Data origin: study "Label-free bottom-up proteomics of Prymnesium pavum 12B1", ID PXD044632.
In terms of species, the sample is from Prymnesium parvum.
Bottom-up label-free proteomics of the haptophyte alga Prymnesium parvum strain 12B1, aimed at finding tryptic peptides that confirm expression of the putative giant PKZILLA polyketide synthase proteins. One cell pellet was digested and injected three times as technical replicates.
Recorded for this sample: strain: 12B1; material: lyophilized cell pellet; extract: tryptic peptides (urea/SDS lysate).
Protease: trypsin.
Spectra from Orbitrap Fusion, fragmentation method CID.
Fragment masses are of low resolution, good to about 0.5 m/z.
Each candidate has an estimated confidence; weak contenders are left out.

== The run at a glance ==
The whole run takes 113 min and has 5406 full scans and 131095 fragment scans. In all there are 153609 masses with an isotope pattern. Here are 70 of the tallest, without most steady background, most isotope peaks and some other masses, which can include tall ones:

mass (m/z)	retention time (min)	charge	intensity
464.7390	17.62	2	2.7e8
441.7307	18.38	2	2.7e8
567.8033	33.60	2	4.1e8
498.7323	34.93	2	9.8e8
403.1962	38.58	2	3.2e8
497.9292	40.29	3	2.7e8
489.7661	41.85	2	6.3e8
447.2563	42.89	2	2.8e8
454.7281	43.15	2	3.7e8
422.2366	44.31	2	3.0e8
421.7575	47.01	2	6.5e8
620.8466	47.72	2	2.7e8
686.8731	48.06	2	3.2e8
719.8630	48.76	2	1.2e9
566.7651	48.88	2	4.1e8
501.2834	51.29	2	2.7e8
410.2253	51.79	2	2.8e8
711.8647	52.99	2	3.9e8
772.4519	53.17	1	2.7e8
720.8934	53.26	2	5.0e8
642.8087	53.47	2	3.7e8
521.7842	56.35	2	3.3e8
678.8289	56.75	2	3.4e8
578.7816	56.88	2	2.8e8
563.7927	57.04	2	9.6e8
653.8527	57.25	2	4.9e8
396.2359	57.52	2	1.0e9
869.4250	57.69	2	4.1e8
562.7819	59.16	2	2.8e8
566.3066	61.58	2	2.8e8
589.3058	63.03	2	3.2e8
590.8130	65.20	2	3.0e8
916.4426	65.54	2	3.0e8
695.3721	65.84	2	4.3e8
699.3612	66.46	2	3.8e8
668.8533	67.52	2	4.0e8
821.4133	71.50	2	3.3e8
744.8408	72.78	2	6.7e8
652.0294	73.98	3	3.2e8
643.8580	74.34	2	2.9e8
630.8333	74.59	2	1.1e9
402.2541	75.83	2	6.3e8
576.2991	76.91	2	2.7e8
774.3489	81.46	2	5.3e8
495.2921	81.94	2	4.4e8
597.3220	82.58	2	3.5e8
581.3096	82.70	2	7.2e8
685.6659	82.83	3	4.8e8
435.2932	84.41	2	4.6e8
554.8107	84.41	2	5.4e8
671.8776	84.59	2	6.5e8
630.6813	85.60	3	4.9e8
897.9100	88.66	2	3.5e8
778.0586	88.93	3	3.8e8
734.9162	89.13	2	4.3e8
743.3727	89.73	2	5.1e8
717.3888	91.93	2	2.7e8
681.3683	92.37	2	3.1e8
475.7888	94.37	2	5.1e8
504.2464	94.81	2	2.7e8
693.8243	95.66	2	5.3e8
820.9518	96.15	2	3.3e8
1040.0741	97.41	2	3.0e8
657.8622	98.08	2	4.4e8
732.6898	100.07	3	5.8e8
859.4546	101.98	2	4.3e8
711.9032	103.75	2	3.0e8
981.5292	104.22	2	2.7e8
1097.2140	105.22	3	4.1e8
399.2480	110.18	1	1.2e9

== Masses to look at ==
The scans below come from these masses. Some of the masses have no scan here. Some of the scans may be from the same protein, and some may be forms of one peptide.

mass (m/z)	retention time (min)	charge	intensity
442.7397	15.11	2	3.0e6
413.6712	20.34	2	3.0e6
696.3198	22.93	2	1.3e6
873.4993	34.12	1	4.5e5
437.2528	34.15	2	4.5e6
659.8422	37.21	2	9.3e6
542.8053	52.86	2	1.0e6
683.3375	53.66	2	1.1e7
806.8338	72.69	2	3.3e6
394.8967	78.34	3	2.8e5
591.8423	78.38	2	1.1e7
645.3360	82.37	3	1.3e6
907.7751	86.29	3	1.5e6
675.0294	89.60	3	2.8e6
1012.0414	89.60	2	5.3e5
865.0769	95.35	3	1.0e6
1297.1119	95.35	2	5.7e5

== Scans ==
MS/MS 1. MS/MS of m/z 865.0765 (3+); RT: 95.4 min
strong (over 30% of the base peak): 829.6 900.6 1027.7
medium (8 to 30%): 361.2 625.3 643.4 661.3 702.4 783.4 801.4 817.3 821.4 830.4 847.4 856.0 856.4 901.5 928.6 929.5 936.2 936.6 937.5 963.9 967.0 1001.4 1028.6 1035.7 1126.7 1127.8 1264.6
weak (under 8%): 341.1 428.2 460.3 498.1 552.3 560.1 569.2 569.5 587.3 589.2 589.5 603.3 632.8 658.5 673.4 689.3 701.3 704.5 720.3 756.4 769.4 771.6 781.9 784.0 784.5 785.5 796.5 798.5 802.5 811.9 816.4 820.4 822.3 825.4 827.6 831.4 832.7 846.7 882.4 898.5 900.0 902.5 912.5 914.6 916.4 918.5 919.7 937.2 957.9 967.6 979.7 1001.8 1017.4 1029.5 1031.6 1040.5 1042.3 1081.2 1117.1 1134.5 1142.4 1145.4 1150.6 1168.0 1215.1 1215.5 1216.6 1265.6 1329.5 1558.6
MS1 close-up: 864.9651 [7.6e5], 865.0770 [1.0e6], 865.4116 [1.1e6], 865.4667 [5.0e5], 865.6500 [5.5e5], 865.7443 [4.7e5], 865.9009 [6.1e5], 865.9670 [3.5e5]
Assigned peaks: 361.2 y3, 460.3 y4, 589.5 y5, 720.3 y6, 821.4 y7, 936.6 y8, 1035.7 y9, 1150.6 y10, 1264.6 y11, 781.9 y14^2+, 967.0 y18^2+, 560.1 b7, 661.3 b8, 1031.6 b12, 1145.4 b13, 1216.6 b14, 1558.6 b17, 829.6 b18^2+, 702.4 y6-18, 643.4 b8-18, 928.6 b20-18^2+, 817.3 a10, 822.3 y7 isotope, 1265.6 y11 isotope
First choice: ASADAGSTPSSVNALNDVDTMEVTIK, almost certain
Protein: Eukaryotic translation initiation factor 3 subunit F (AB1Y20_007574, A0AB34IVL8)

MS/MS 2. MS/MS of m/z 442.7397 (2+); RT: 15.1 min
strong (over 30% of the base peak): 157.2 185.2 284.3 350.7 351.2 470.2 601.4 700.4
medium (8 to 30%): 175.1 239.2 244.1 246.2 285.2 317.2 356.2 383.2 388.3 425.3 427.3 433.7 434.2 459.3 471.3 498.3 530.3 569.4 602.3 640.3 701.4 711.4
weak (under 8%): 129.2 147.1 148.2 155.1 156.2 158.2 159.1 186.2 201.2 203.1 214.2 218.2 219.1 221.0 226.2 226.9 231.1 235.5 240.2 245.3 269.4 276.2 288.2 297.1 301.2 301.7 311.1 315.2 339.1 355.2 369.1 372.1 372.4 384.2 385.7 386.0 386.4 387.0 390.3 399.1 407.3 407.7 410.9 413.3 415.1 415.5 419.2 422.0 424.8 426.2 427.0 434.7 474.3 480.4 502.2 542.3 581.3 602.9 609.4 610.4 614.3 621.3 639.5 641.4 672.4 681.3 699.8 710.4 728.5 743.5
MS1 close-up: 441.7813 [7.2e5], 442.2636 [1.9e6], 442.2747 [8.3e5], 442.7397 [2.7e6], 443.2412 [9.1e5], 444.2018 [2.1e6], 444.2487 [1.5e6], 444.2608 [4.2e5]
Assigned peaks: 175.1 y1, 246.2 y2, 383.2 y3, 470.2 y4, 601.4 y5, 700.4 y6, 350.7 y6^2+, 185.2 b2, 284.3 b3, 502.2 b5, 710.4 b7, 157.2 a2, 433.7 prec-18^2+, 384.2 y3 isotope, 471.3 y4 isotope, 602.3 y5 isotope, 701.4 y6 isotope
First choice: ALVMSHAR, almost certain
Protein: Uncharacterized protein (AB1Y20_008642, A0AB34ITM8)

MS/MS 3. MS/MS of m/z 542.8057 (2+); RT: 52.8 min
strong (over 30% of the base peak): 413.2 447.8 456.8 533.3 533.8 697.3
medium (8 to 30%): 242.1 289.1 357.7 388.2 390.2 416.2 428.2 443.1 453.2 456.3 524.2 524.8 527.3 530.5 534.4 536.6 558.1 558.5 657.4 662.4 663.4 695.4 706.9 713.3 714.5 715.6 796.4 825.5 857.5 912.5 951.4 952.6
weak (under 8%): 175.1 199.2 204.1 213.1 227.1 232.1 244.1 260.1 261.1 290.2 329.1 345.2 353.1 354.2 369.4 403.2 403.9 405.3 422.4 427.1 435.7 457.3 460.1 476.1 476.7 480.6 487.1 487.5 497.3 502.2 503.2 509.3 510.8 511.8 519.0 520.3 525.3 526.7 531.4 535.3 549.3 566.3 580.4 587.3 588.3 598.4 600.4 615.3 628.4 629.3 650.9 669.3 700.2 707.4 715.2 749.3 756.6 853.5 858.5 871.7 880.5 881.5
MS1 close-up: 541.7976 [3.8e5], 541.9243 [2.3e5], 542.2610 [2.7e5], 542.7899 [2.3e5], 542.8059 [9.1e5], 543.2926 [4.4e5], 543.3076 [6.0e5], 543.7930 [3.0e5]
Assigned peaks: 175.1 y1, 345.2 y3, 416.2 y4, 657.4 y7, 825.5 y9, 413.2 y9^2+, 912.5 y10, 456.8 y10^2+, 260.1 b3, 428.2 b5, 527.3 b6, 598.4 b7, 853.5 b10, 447.8 y10-18^2+, 242.1 b3-18, 509.3 b6-18, 580.4 b7-18, 533.8 prec-18^2+
First choice: ATSPAVAAALGR, almost certain
Protein: Uncharacterized protein (AB1Y20_012017, A0AB34IPR1)

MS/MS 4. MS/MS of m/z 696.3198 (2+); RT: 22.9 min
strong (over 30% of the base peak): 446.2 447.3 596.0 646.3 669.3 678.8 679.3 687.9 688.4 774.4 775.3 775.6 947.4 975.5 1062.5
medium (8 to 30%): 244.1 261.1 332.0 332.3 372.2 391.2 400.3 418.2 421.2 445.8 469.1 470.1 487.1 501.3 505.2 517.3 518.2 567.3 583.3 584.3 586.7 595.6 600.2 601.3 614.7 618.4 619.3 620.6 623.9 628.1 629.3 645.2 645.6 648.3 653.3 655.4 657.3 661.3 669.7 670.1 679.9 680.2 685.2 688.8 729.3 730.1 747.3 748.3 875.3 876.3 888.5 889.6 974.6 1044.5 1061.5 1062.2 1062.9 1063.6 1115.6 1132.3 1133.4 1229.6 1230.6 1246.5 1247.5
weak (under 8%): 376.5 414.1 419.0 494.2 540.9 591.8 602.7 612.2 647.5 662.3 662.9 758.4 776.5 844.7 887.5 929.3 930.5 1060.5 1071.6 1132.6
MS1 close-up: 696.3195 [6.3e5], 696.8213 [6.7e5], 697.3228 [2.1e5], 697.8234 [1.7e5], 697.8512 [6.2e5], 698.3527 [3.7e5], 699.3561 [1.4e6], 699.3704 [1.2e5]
Assigned peaks: 261.1 y2, 446.2 y4, 517.3 y5, 645.2 y6, 774.4 y7, 887.5 y8, 974.6 y9, 1061.5 y10, 418.2 b4, 505.2 b5, 618.4 b6, 747.3 b7, 875.3 b8, 1060.5 b10, 244.1 y2-17, 1044.5 y10-17, 487.1 b5-18, 600.2 b6-18, 601.3 b6-17, 729.3 b7-18, 929.3 b9-17, 419.0 b4 isotope
First choice: SDQSSLEQANANK, almost certain
Protein: Mandelate racemase/muconate lactonizing enzyme C-terminal domain-containing protein (AB1Y20_013985, A0AB34IHY1)

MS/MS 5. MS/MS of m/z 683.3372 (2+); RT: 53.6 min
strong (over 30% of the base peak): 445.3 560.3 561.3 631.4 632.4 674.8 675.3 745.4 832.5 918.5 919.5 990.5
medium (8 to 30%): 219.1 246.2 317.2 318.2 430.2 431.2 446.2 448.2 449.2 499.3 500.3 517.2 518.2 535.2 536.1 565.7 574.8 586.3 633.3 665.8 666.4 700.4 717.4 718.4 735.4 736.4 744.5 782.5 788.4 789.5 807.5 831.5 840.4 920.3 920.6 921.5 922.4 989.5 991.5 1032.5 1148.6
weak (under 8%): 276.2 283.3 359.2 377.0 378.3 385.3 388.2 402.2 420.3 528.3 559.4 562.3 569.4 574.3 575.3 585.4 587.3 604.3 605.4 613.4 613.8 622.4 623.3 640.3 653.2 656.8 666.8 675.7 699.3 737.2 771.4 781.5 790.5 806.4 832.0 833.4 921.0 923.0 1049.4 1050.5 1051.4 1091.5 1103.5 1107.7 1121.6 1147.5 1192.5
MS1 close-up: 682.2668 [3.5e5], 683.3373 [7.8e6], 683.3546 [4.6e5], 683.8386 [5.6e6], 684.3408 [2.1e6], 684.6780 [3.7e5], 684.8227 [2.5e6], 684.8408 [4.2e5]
Assigned peaks: 246.2 y2, 317.2 y3, 388.2 y4, 445.3 y5, 560.3 y6, 631.4 y7, 744.5 y8, 831.5 y9, 918.5 y10, 989.5 y11, 1147.5 y13, 574.3 y13^2+, 219.1 b2, 276.2 b3, 448.2 b5, 535.2 b6, 622.4 b7, 735.4 b8, 806.4 b9, 1049.4 b12, 613.4 y7-18, 359.2 b4-18, 430.2 b5-18, 517.2 b6-18, 604.3 b7-18, 717.4 b8-18, 788.4 b9-18, 420.3 a5, 674.8 prec-18^2+, 675.3 prec-17^2+, 736.4 b8 isotope
First choice: FAGTASSLADGAAAR, almost certain
Protein: Uncharacterized protein (AB1Y20_008642, A0AB34ITM8)

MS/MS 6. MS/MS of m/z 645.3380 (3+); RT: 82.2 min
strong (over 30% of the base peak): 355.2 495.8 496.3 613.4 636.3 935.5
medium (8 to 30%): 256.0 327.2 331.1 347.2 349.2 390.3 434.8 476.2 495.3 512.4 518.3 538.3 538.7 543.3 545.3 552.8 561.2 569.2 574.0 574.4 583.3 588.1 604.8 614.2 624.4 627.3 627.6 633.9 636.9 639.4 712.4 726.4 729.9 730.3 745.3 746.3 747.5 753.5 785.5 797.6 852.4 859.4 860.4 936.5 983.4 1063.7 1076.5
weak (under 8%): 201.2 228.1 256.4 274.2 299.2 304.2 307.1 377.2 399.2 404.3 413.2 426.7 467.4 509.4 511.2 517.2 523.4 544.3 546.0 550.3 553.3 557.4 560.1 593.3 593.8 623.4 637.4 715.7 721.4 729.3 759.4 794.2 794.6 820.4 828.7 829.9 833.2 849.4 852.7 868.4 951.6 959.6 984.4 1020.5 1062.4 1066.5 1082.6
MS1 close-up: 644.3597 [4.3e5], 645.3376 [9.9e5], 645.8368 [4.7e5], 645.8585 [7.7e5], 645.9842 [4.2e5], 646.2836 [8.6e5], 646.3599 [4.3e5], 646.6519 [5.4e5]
Assigned peaks: 347.2 y3, 476.2 y4, 613.4 y5, 726.4 y6, 797.6 y7, 868.4 y8, 434.8 y8^2+, 983.4 y9, 1082.6 y10, 627.3 y12^2+, 833.2 y16^2+, 553.3 b5, 753.5 b7, 852.4 b8, 951.6 b9, 1066.5 b10, 569.2 b11^2+, 604.8 b12^2+, 730.3 b14^2+, 794.6 b15^2+, 228.1 y2-18, 349.2 b3-18, 785.5 b15-18^2+, 639.4 prec-18^3+, 614.2 y5 isotope, 984.4 y9 isotope
First choice: RLPGEEAVVDAALHETAR, almost certain
Protein: Uncharacterized protein (AB1Y20_008642, A0AB34ITM8)

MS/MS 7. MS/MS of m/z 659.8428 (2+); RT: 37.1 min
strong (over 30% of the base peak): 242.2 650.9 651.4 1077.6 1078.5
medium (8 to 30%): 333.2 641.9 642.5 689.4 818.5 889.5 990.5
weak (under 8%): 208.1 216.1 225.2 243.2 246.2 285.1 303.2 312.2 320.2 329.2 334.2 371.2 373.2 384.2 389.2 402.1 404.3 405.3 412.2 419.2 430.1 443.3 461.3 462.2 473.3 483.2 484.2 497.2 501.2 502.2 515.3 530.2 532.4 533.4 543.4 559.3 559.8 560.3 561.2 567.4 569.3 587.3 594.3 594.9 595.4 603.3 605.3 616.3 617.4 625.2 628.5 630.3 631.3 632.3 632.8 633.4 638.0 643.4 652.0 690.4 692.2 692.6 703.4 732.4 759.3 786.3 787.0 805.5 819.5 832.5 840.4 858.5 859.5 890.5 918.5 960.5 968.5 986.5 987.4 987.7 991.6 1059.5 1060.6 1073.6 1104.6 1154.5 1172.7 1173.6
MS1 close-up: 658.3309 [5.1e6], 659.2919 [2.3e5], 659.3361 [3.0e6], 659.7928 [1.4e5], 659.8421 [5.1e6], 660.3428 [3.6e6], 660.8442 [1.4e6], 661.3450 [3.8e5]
Assigned peaks: 246.2 y2, 333.2 y3, 461.3 y4, 560.3 y5, 689.4 y6, 818.5 y7, 889.5 y8, 990.5 y9, 1077.6 y10, 603.3 y11^2+, 242.2 b2, 329.2 b3, 501.2 b5, 630.3 b6, 759.3 b7, 858.5 b8, 986.5 b9, 1073.6 b10, 1172.7 b11, 1059.5 y10-18, 225.2 b2-17, 412.2 b4-18, 483.2 b5-18, 1154.5 b11-18, 650.9 prec-18^2+, 462.2 y4 isotope, 502.2 b5 isotope, 561.2 y5 isotope, 690.4 y6 isotope, 819.5 y7 isotope, 859.5 b8 isotope, 890.5 y8 isotope, 987.4 b9 isotope, 991.6 y9 isotope, 1078.5 y10 isotope, 1173.6 b11 isotope
First choice: IQSTAEEVQSVK, almost certain
Protein: Uncharacterized protein (AB1Y20_008642, A0AB34ITM8)

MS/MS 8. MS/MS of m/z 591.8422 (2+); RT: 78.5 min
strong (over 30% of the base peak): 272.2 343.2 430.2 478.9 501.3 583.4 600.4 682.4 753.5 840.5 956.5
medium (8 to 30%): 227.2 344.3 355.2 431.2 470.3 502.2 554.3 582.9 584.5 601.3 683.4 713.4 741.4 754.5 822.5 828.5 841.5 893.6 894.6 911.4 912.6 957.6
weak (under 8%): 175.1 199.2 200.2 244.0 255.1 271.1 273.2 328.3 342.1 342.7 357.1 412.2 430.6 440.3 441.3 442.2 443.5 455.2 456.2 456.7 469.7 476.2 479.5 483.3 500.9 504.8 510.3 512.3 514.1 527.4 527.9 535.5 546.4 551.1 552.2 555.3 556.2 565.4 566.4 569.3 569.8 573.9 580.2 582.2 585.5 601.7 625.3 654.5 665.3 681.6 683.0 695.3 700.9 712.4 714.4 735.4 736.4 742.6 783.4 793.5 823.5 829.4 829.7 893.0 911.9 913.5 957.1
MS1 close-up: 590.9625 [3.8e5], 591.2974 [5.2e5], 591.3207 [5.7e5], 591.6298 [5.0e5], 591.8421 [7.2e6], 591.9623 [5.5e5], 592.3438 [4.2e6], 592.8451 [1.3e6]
Assigned peaks: 175.1 y1, 272.2 y2, 343.2 y3, 430.2 y4, 501.3 y5, 600.4 y6, 713.4 y7, 828.5 y8, 956.5 y9, 478.9 y9^2+, 227.2 b2, 355.2 b3, 470.3 b4, 682.4 b6, 753.5 b7, 840.5 b8, 911.4 b9, 483.3 y5-18, 565.4 b5-18, 665.3 b6-17, 735.4 b7-18, 736.4 b7-17, 822.5 b8-18, 893.6 b9-18, 199.2 a2, 654.5 a6, 582.9 prec-18^2+, 502.2 y5 isotope, 601.3 y6 isotope, 714.4 y7 isotope, 754.5 b7 isotope, 829.4 y8 isotope, 841.5 b8 isotope, 894.6 b9-18 isotope
First choice: LLQDLVASAPR, almost certain
Protein: Eukaryotic translation initiation factor 3 subunit F (AB1Y20_007574, A0AB34IVL8)

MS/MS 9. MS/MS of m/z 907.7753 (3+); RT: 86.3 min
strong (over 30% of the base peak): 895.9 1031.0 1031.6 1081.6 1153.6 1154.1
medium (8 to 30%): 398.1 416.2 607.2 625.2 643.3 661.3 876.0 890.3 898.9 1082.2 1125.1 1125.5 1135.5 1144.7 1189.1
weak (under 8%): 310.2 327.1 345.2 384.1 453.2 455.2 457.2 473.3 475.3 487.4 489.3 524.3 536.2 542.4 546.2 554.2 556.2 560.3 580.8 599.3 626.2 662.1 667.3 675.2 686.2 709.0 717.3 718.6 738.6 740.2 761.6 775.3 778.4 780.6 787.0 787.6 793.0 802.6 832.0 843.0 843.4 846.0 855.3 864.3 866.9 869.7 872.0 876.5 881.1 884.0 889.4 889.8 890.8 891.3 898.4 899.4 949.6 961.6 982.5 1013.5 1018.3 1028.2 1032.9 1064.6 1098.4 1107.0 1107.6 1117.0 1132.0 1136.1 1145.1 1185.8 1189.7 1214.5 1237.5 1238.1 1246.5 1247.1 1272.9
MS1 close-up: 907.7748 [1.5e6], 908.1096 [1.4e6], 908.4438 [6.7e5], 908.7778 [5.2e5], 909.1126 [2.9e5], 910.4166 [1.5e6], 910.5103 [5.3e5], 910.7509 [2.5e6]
Relative to scan 1, the neutral mass is about 128.10 Da heavier. The peaks in common include scan 1's b7 and b8. Moved by the same mass, divided by the ion's charge: that scan's y3 to 489.3 (y4 here), y7 to 949.6 (y8 here), y8 to 1064.6 (y9 here), y18^2+ to 1031.0 (y19^2+ here).
Assigned peaks: 489.3 y4, 949.6 y8, 1064.6 y9, 895.9 y16^2+, 1031.0 y19^2+, 1081.6 y20^2+, 1125.1 y21^2+, 1153.6 y22^2+, 1189.1 y23^2+, 345.2 b4, 416.2 b5, 473.3 b6, 560.3 b7, 661.3 b8, 1144.7 y22-18^2+, 398.1 b5-18, 643.3 b8-18, 662.1 b8 isotope
First choice: ASADAGSTPSSVNALNDVDTMEVTIKK, almost certain
Protein: Eukaryotic translation initiation factor 3 subunit F (AB1Y20_007574, A0AB34IVL8)

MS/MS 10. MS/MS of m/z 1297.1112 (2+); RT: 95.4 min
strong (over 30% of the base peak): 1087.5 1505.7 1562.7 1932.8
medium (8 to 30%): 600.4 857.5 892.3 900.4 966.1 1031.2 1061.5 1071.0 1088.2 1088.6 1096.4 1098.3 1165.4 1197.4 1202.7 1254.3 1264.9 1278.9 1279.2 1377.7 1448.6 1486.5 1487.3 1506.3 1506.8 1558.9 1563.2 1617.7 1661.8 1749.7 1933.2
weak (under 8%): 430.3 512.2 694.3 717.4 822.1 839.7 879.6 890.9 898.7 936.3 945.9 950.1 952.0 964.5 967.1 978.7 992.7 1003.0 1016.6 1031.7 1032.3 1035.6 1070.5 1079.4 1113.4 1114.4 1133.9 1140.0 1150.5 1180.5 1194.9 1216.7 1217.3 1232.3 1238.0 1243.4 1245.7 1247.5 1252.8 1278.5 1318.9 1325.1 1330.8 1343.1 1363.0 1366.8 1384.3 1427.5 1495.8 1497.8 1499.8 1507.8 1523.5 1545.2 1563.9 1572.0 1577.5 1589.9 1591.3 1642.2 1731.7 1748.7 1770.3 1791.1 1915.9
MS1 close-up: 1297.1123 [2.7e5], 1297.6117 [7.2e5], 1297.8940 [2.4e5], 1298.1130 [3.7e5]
The same neutral mass as scan 1, in a different charge state and at about the same time. Recurring here: scan 1's b12, b14, b17, y9, y10 and y11.
Assigned peaks: 1035.6 y9, 1150.5 y10, 1264.9 y11, 1377.7 y12, 1448.6 y13, 1562.7 y14, 1661.8 y15, 1932.8 y18, 1061.5 y20^2+, 1031.2 b12, 1216.7 b14, 1558.9 b17, 1915.9 y18-17
First choice: ASADAGSTPSSVNALNDVDTMEVTIK, highly likely
Protein: Eukaryotic translation initiation factor 3 subunit F (AB1Y20_007574, A0AB34IVL8)

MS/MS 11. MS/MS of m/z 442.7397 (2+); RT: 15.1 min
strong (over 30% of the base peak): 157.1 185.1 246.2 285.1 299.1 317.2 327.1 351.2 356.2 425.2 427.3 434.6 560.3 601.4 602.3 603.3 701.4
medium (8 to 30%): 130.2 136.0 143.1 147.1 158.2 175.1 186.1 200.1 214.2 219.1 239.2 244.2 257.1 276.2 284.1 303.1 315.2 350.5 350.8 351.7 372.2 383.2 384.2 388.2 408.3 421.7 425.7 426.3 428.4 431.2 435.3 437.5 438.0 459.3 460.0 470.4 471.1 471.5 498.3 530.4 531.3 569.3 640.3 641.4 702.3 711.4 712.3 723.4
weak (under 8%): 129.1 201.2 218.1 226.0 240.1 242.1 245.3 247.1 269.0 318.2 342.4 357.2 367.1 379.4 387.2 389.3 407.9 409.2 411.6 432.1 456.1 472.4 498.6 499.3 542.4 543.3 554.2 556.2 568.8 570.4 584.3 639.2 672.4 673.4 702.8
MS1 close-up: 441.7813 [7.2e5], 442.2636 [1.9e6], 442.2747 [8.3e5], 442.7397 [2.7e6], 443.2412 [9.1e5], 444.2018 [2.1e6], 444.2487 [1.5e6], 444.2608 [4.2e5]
Same precursor as scan 2 and at about the same time. Shared peaks include that scan's b2, b3, y1, y2, y3, y4, y5 and y6^2+.
Assigned peaks: 175.1 y1, 246.2 y2, 383.2 y3, 470.4 y4, 601.4 y5, 350.8 y6^2+, 185.1 b2, 284.1 b3, 639.2 b6, 584.3 y5-17, 157.1 a2 or y1-18
First choice: ALVMSHAR, highly likely
Protein: Uncharacterized protein (AB1Y20_008642, A0AB34ITM8)

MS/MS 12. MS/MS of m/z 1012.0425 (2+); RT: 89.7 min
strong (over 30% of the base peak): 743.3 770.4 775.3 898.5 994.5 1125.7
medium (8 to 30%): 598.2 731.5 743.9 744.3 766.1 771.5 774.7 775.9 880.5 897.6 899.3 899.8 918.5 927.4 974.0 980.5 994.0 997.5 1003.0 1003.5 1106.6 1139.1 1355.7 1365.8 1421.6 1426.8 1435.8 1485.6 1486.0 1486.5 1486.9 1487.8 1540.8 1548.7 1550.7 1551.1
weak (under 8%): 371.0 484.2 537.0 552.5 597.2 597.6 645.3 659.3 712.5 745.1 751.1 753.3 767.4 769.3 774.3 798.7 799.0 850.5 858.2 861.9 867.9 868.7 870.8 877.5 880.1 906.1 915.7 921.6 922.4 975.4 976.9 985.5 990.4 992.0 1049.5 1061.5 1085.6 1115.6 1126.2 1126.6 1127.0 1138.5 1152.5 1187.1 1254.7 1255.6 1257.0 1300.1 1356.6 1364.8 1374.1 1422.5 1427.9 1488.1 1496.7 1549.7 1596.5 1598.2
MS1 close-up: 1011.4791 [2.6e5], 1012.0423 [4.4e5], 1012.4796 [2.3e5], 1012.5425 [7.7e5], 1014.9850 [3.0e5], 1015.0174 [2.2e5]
Assigned peaks: 770.4 y6, 997.5 y8, 1125.7 y9, 1254.7 y10, 1355.7 y11, 1426.8 y12, 484.2 b5, 753.3 y6-17, 980.5 y8-17, 880.5 b9-18 or y7-18, 898.5 y7 or b9, 1003.0 prec-18^2+, 771.5 y6 isotope, 1255.6 y10 isotope, 1356.6 y11 isotope, 1427.9 y12 isotope
First choice: AVLAEIATEQVKPTSYFR, almost certain
Protein: Uncharacterized protein (AB1Y20_008642, A0AB34ITM8)

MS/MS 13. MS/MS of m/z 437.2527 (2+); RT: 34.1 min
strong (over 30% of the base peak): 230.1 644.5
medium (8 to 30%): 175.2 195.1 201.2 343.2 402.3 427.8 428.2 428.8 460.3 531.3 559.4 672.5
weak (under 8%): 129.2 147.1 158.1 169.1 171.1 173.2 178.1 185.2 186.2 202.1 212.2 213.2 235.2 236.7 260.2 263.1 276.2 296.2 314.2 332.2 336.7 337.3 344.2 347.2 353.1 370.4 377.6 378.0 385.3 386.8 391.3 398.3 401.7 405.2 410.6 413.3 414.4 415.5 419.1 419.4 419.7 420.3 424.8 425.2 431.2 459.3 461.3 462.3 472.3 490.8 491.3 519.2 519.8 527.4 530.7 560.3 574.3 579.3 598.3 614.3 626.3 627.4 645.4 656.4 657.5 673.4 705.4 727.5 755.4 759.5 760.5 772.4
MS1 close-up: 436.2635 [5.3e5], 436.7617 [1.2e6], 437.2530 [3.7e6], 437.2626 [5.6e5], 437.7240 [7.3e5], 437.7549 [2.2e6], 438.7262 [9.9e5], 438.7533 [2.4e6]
Assigned peaks: 147.1 y1, 347.2 y3, 460.3 y4, 531.3 y5, 644.5 y6, 386.8 y7^2+, 230.1 b2, 343.2 b3, 414.4 b4, 527.4 b5, 212.2 b2-18, 428.2 prec-18^2+, 461.3 y4 isotope, 645.4 y6 isotope
First choice: TQLALAEK, almost certain
Protein: Eukaryotic translation initiation factor 3 subunit F (AB1Y20_007574, A0AB34IVL8)

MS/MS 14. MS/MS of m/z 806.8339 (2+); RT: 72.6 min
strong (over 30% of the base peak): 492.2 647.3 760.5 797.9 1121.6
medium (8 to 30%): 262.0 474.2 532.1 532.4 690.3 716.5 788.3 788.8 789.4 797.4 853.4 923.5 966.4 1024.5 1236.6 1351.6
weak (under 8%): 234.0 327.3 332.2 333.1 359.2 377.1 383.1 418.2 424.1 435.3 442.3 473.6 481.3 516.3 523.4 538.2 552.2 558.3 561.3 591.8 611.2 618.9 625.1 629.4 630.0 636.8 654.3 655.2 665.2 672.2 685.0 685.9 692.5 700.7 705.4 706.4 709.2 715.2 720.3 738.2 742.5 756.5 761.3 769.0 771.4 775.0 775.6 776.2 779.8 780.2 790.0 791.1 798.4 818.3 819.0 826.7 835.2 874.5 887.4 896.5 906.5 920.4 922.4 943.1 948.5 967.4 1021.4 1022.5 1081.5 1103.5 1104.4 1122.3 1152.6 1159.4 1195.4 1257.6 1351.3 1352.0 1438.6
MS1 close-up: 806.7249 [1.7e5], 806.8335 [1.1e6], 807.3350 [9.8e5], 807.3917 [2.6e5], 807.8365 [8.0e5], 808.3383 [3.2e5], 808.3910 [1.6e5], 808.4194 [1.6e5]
Assigned peaks: 418.2 y3, 532.1 y4, 647.3 y5, 760.5 y6, 923.5 y7, 1024.5 y8, 1121.6 y9, 1236.6 y10, 1351.6 y11, 262.0 b2, 377.1 b3, 492.2 b4, 690.3 b6, 853.4 b7, 966.4 b8, 1081.5 b9, 1195.4 b10, 1438.6 b12, 742.5 y6-18, 906.5 y7-17, 1103.5 y9-18, 359.2 b3-18, 474.2 b4-18, 672.2 b6-18, 234.0 a2, 797.9 prec-18^2+, 967.4 b8 isotope, 1104.4 y9-18 isotope
First choice: C(cam)TDDPTYIDNGWR, almost certain
Protein: Uncharacterized protein (AB1Y20_009336, A0AB34K5E0)

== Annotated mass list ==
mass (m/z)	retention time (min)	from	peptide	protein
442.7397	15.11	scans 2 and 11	ALVMSHAR	Uncharacterized protein (A0AB34ITM8)
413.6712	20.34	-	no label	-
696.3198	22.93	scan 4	SDQSSLEQANANK	Mandelate racemase/muconate lactonizing enzyme C-terminal domain-containing protein (A0AB34IHY1)
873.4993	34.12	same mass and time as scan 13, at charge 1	TQLALAEK	Eukaryotic translation initiation factor 3 subunit F (A0AB34IVL8)
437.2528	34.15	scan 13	TQLALAEK	Eukaryotic translation initiation factor 3 subunit F (A0AB34IVL8)
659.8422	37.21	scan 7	IQSTAEEVQSVK	Uncharacterized protein (A0AB34ITM8)
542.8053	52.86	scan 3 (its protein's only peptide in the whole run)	ATSPAVAAALGR	Uncharacterized protein (A0AB34IPR1) (rests on one peptide)
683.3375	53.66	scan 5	FAGTASSLADGAAAR	Uncharacterized protein (A0AB34ITM8)
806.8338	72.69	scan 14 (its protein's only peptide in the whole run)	C(cam)TDDPTYIDNGWR	Uncharacterized protein (A0AB34K5E0) (rests on one peptide)
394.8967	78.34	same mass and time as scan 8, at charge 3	LLQDLVASAPR	Eukaryotic translation initiation factor 3 subunit F (A0AB34IVL8)
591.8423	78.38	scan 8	LLQDLVASAPR	Eukaryotic translation initiation factor 3 subunit F (A0AB34IVL8)
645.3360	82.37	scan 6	RLPGEEAVVDAALHETAR	Uncharacterized protein (A0AB34ITM8)
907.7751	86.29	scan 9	ASADAGSTPSSVNALNDVDTMEVTIKK	Eukaryotic translation initiation factor 3 subunit F (A0AB34IVL8)
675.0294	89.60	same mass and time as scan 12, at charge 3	AVLAEIATEQVKPTSYFR	Uncharacterized protein (A0AB34ITM8)
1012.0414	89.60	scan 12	AVLAEIATEQVKPTSYFR	Uncharacterized protein (A0AB34ITM8)
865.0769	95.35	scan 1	ASADAGSTPSSVNALNDVDTMEVTIK	Eukaryotic translation initiation factor 3 subunit F (A0AB34IVL8)
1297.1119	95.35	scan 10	ASADAGSTPSSVNALNDVDTMEVTIK	Eukaryotic translation initiation factor 3 subunit F (A0AB34IVL8)

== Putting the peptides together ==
- Scans 1, 8, 9, 10 and 13: 4 peptides of Eukaryotic translation initiation factor 3 subunit F (AB1Y20_007574, A0AB34IVL8). These scans cover residues 180-206, 235-245 and 274-281 of its 291 residues.
- Scans 2, 5, 6, 7, 11 and 12: 5 peptides of Uncharacterized protein (AB1Y20_008642, A0AB34ITM8). These scans cover residues 133-147, 159-166, 186-203, 239-250 and 269-286 of its 306 residues.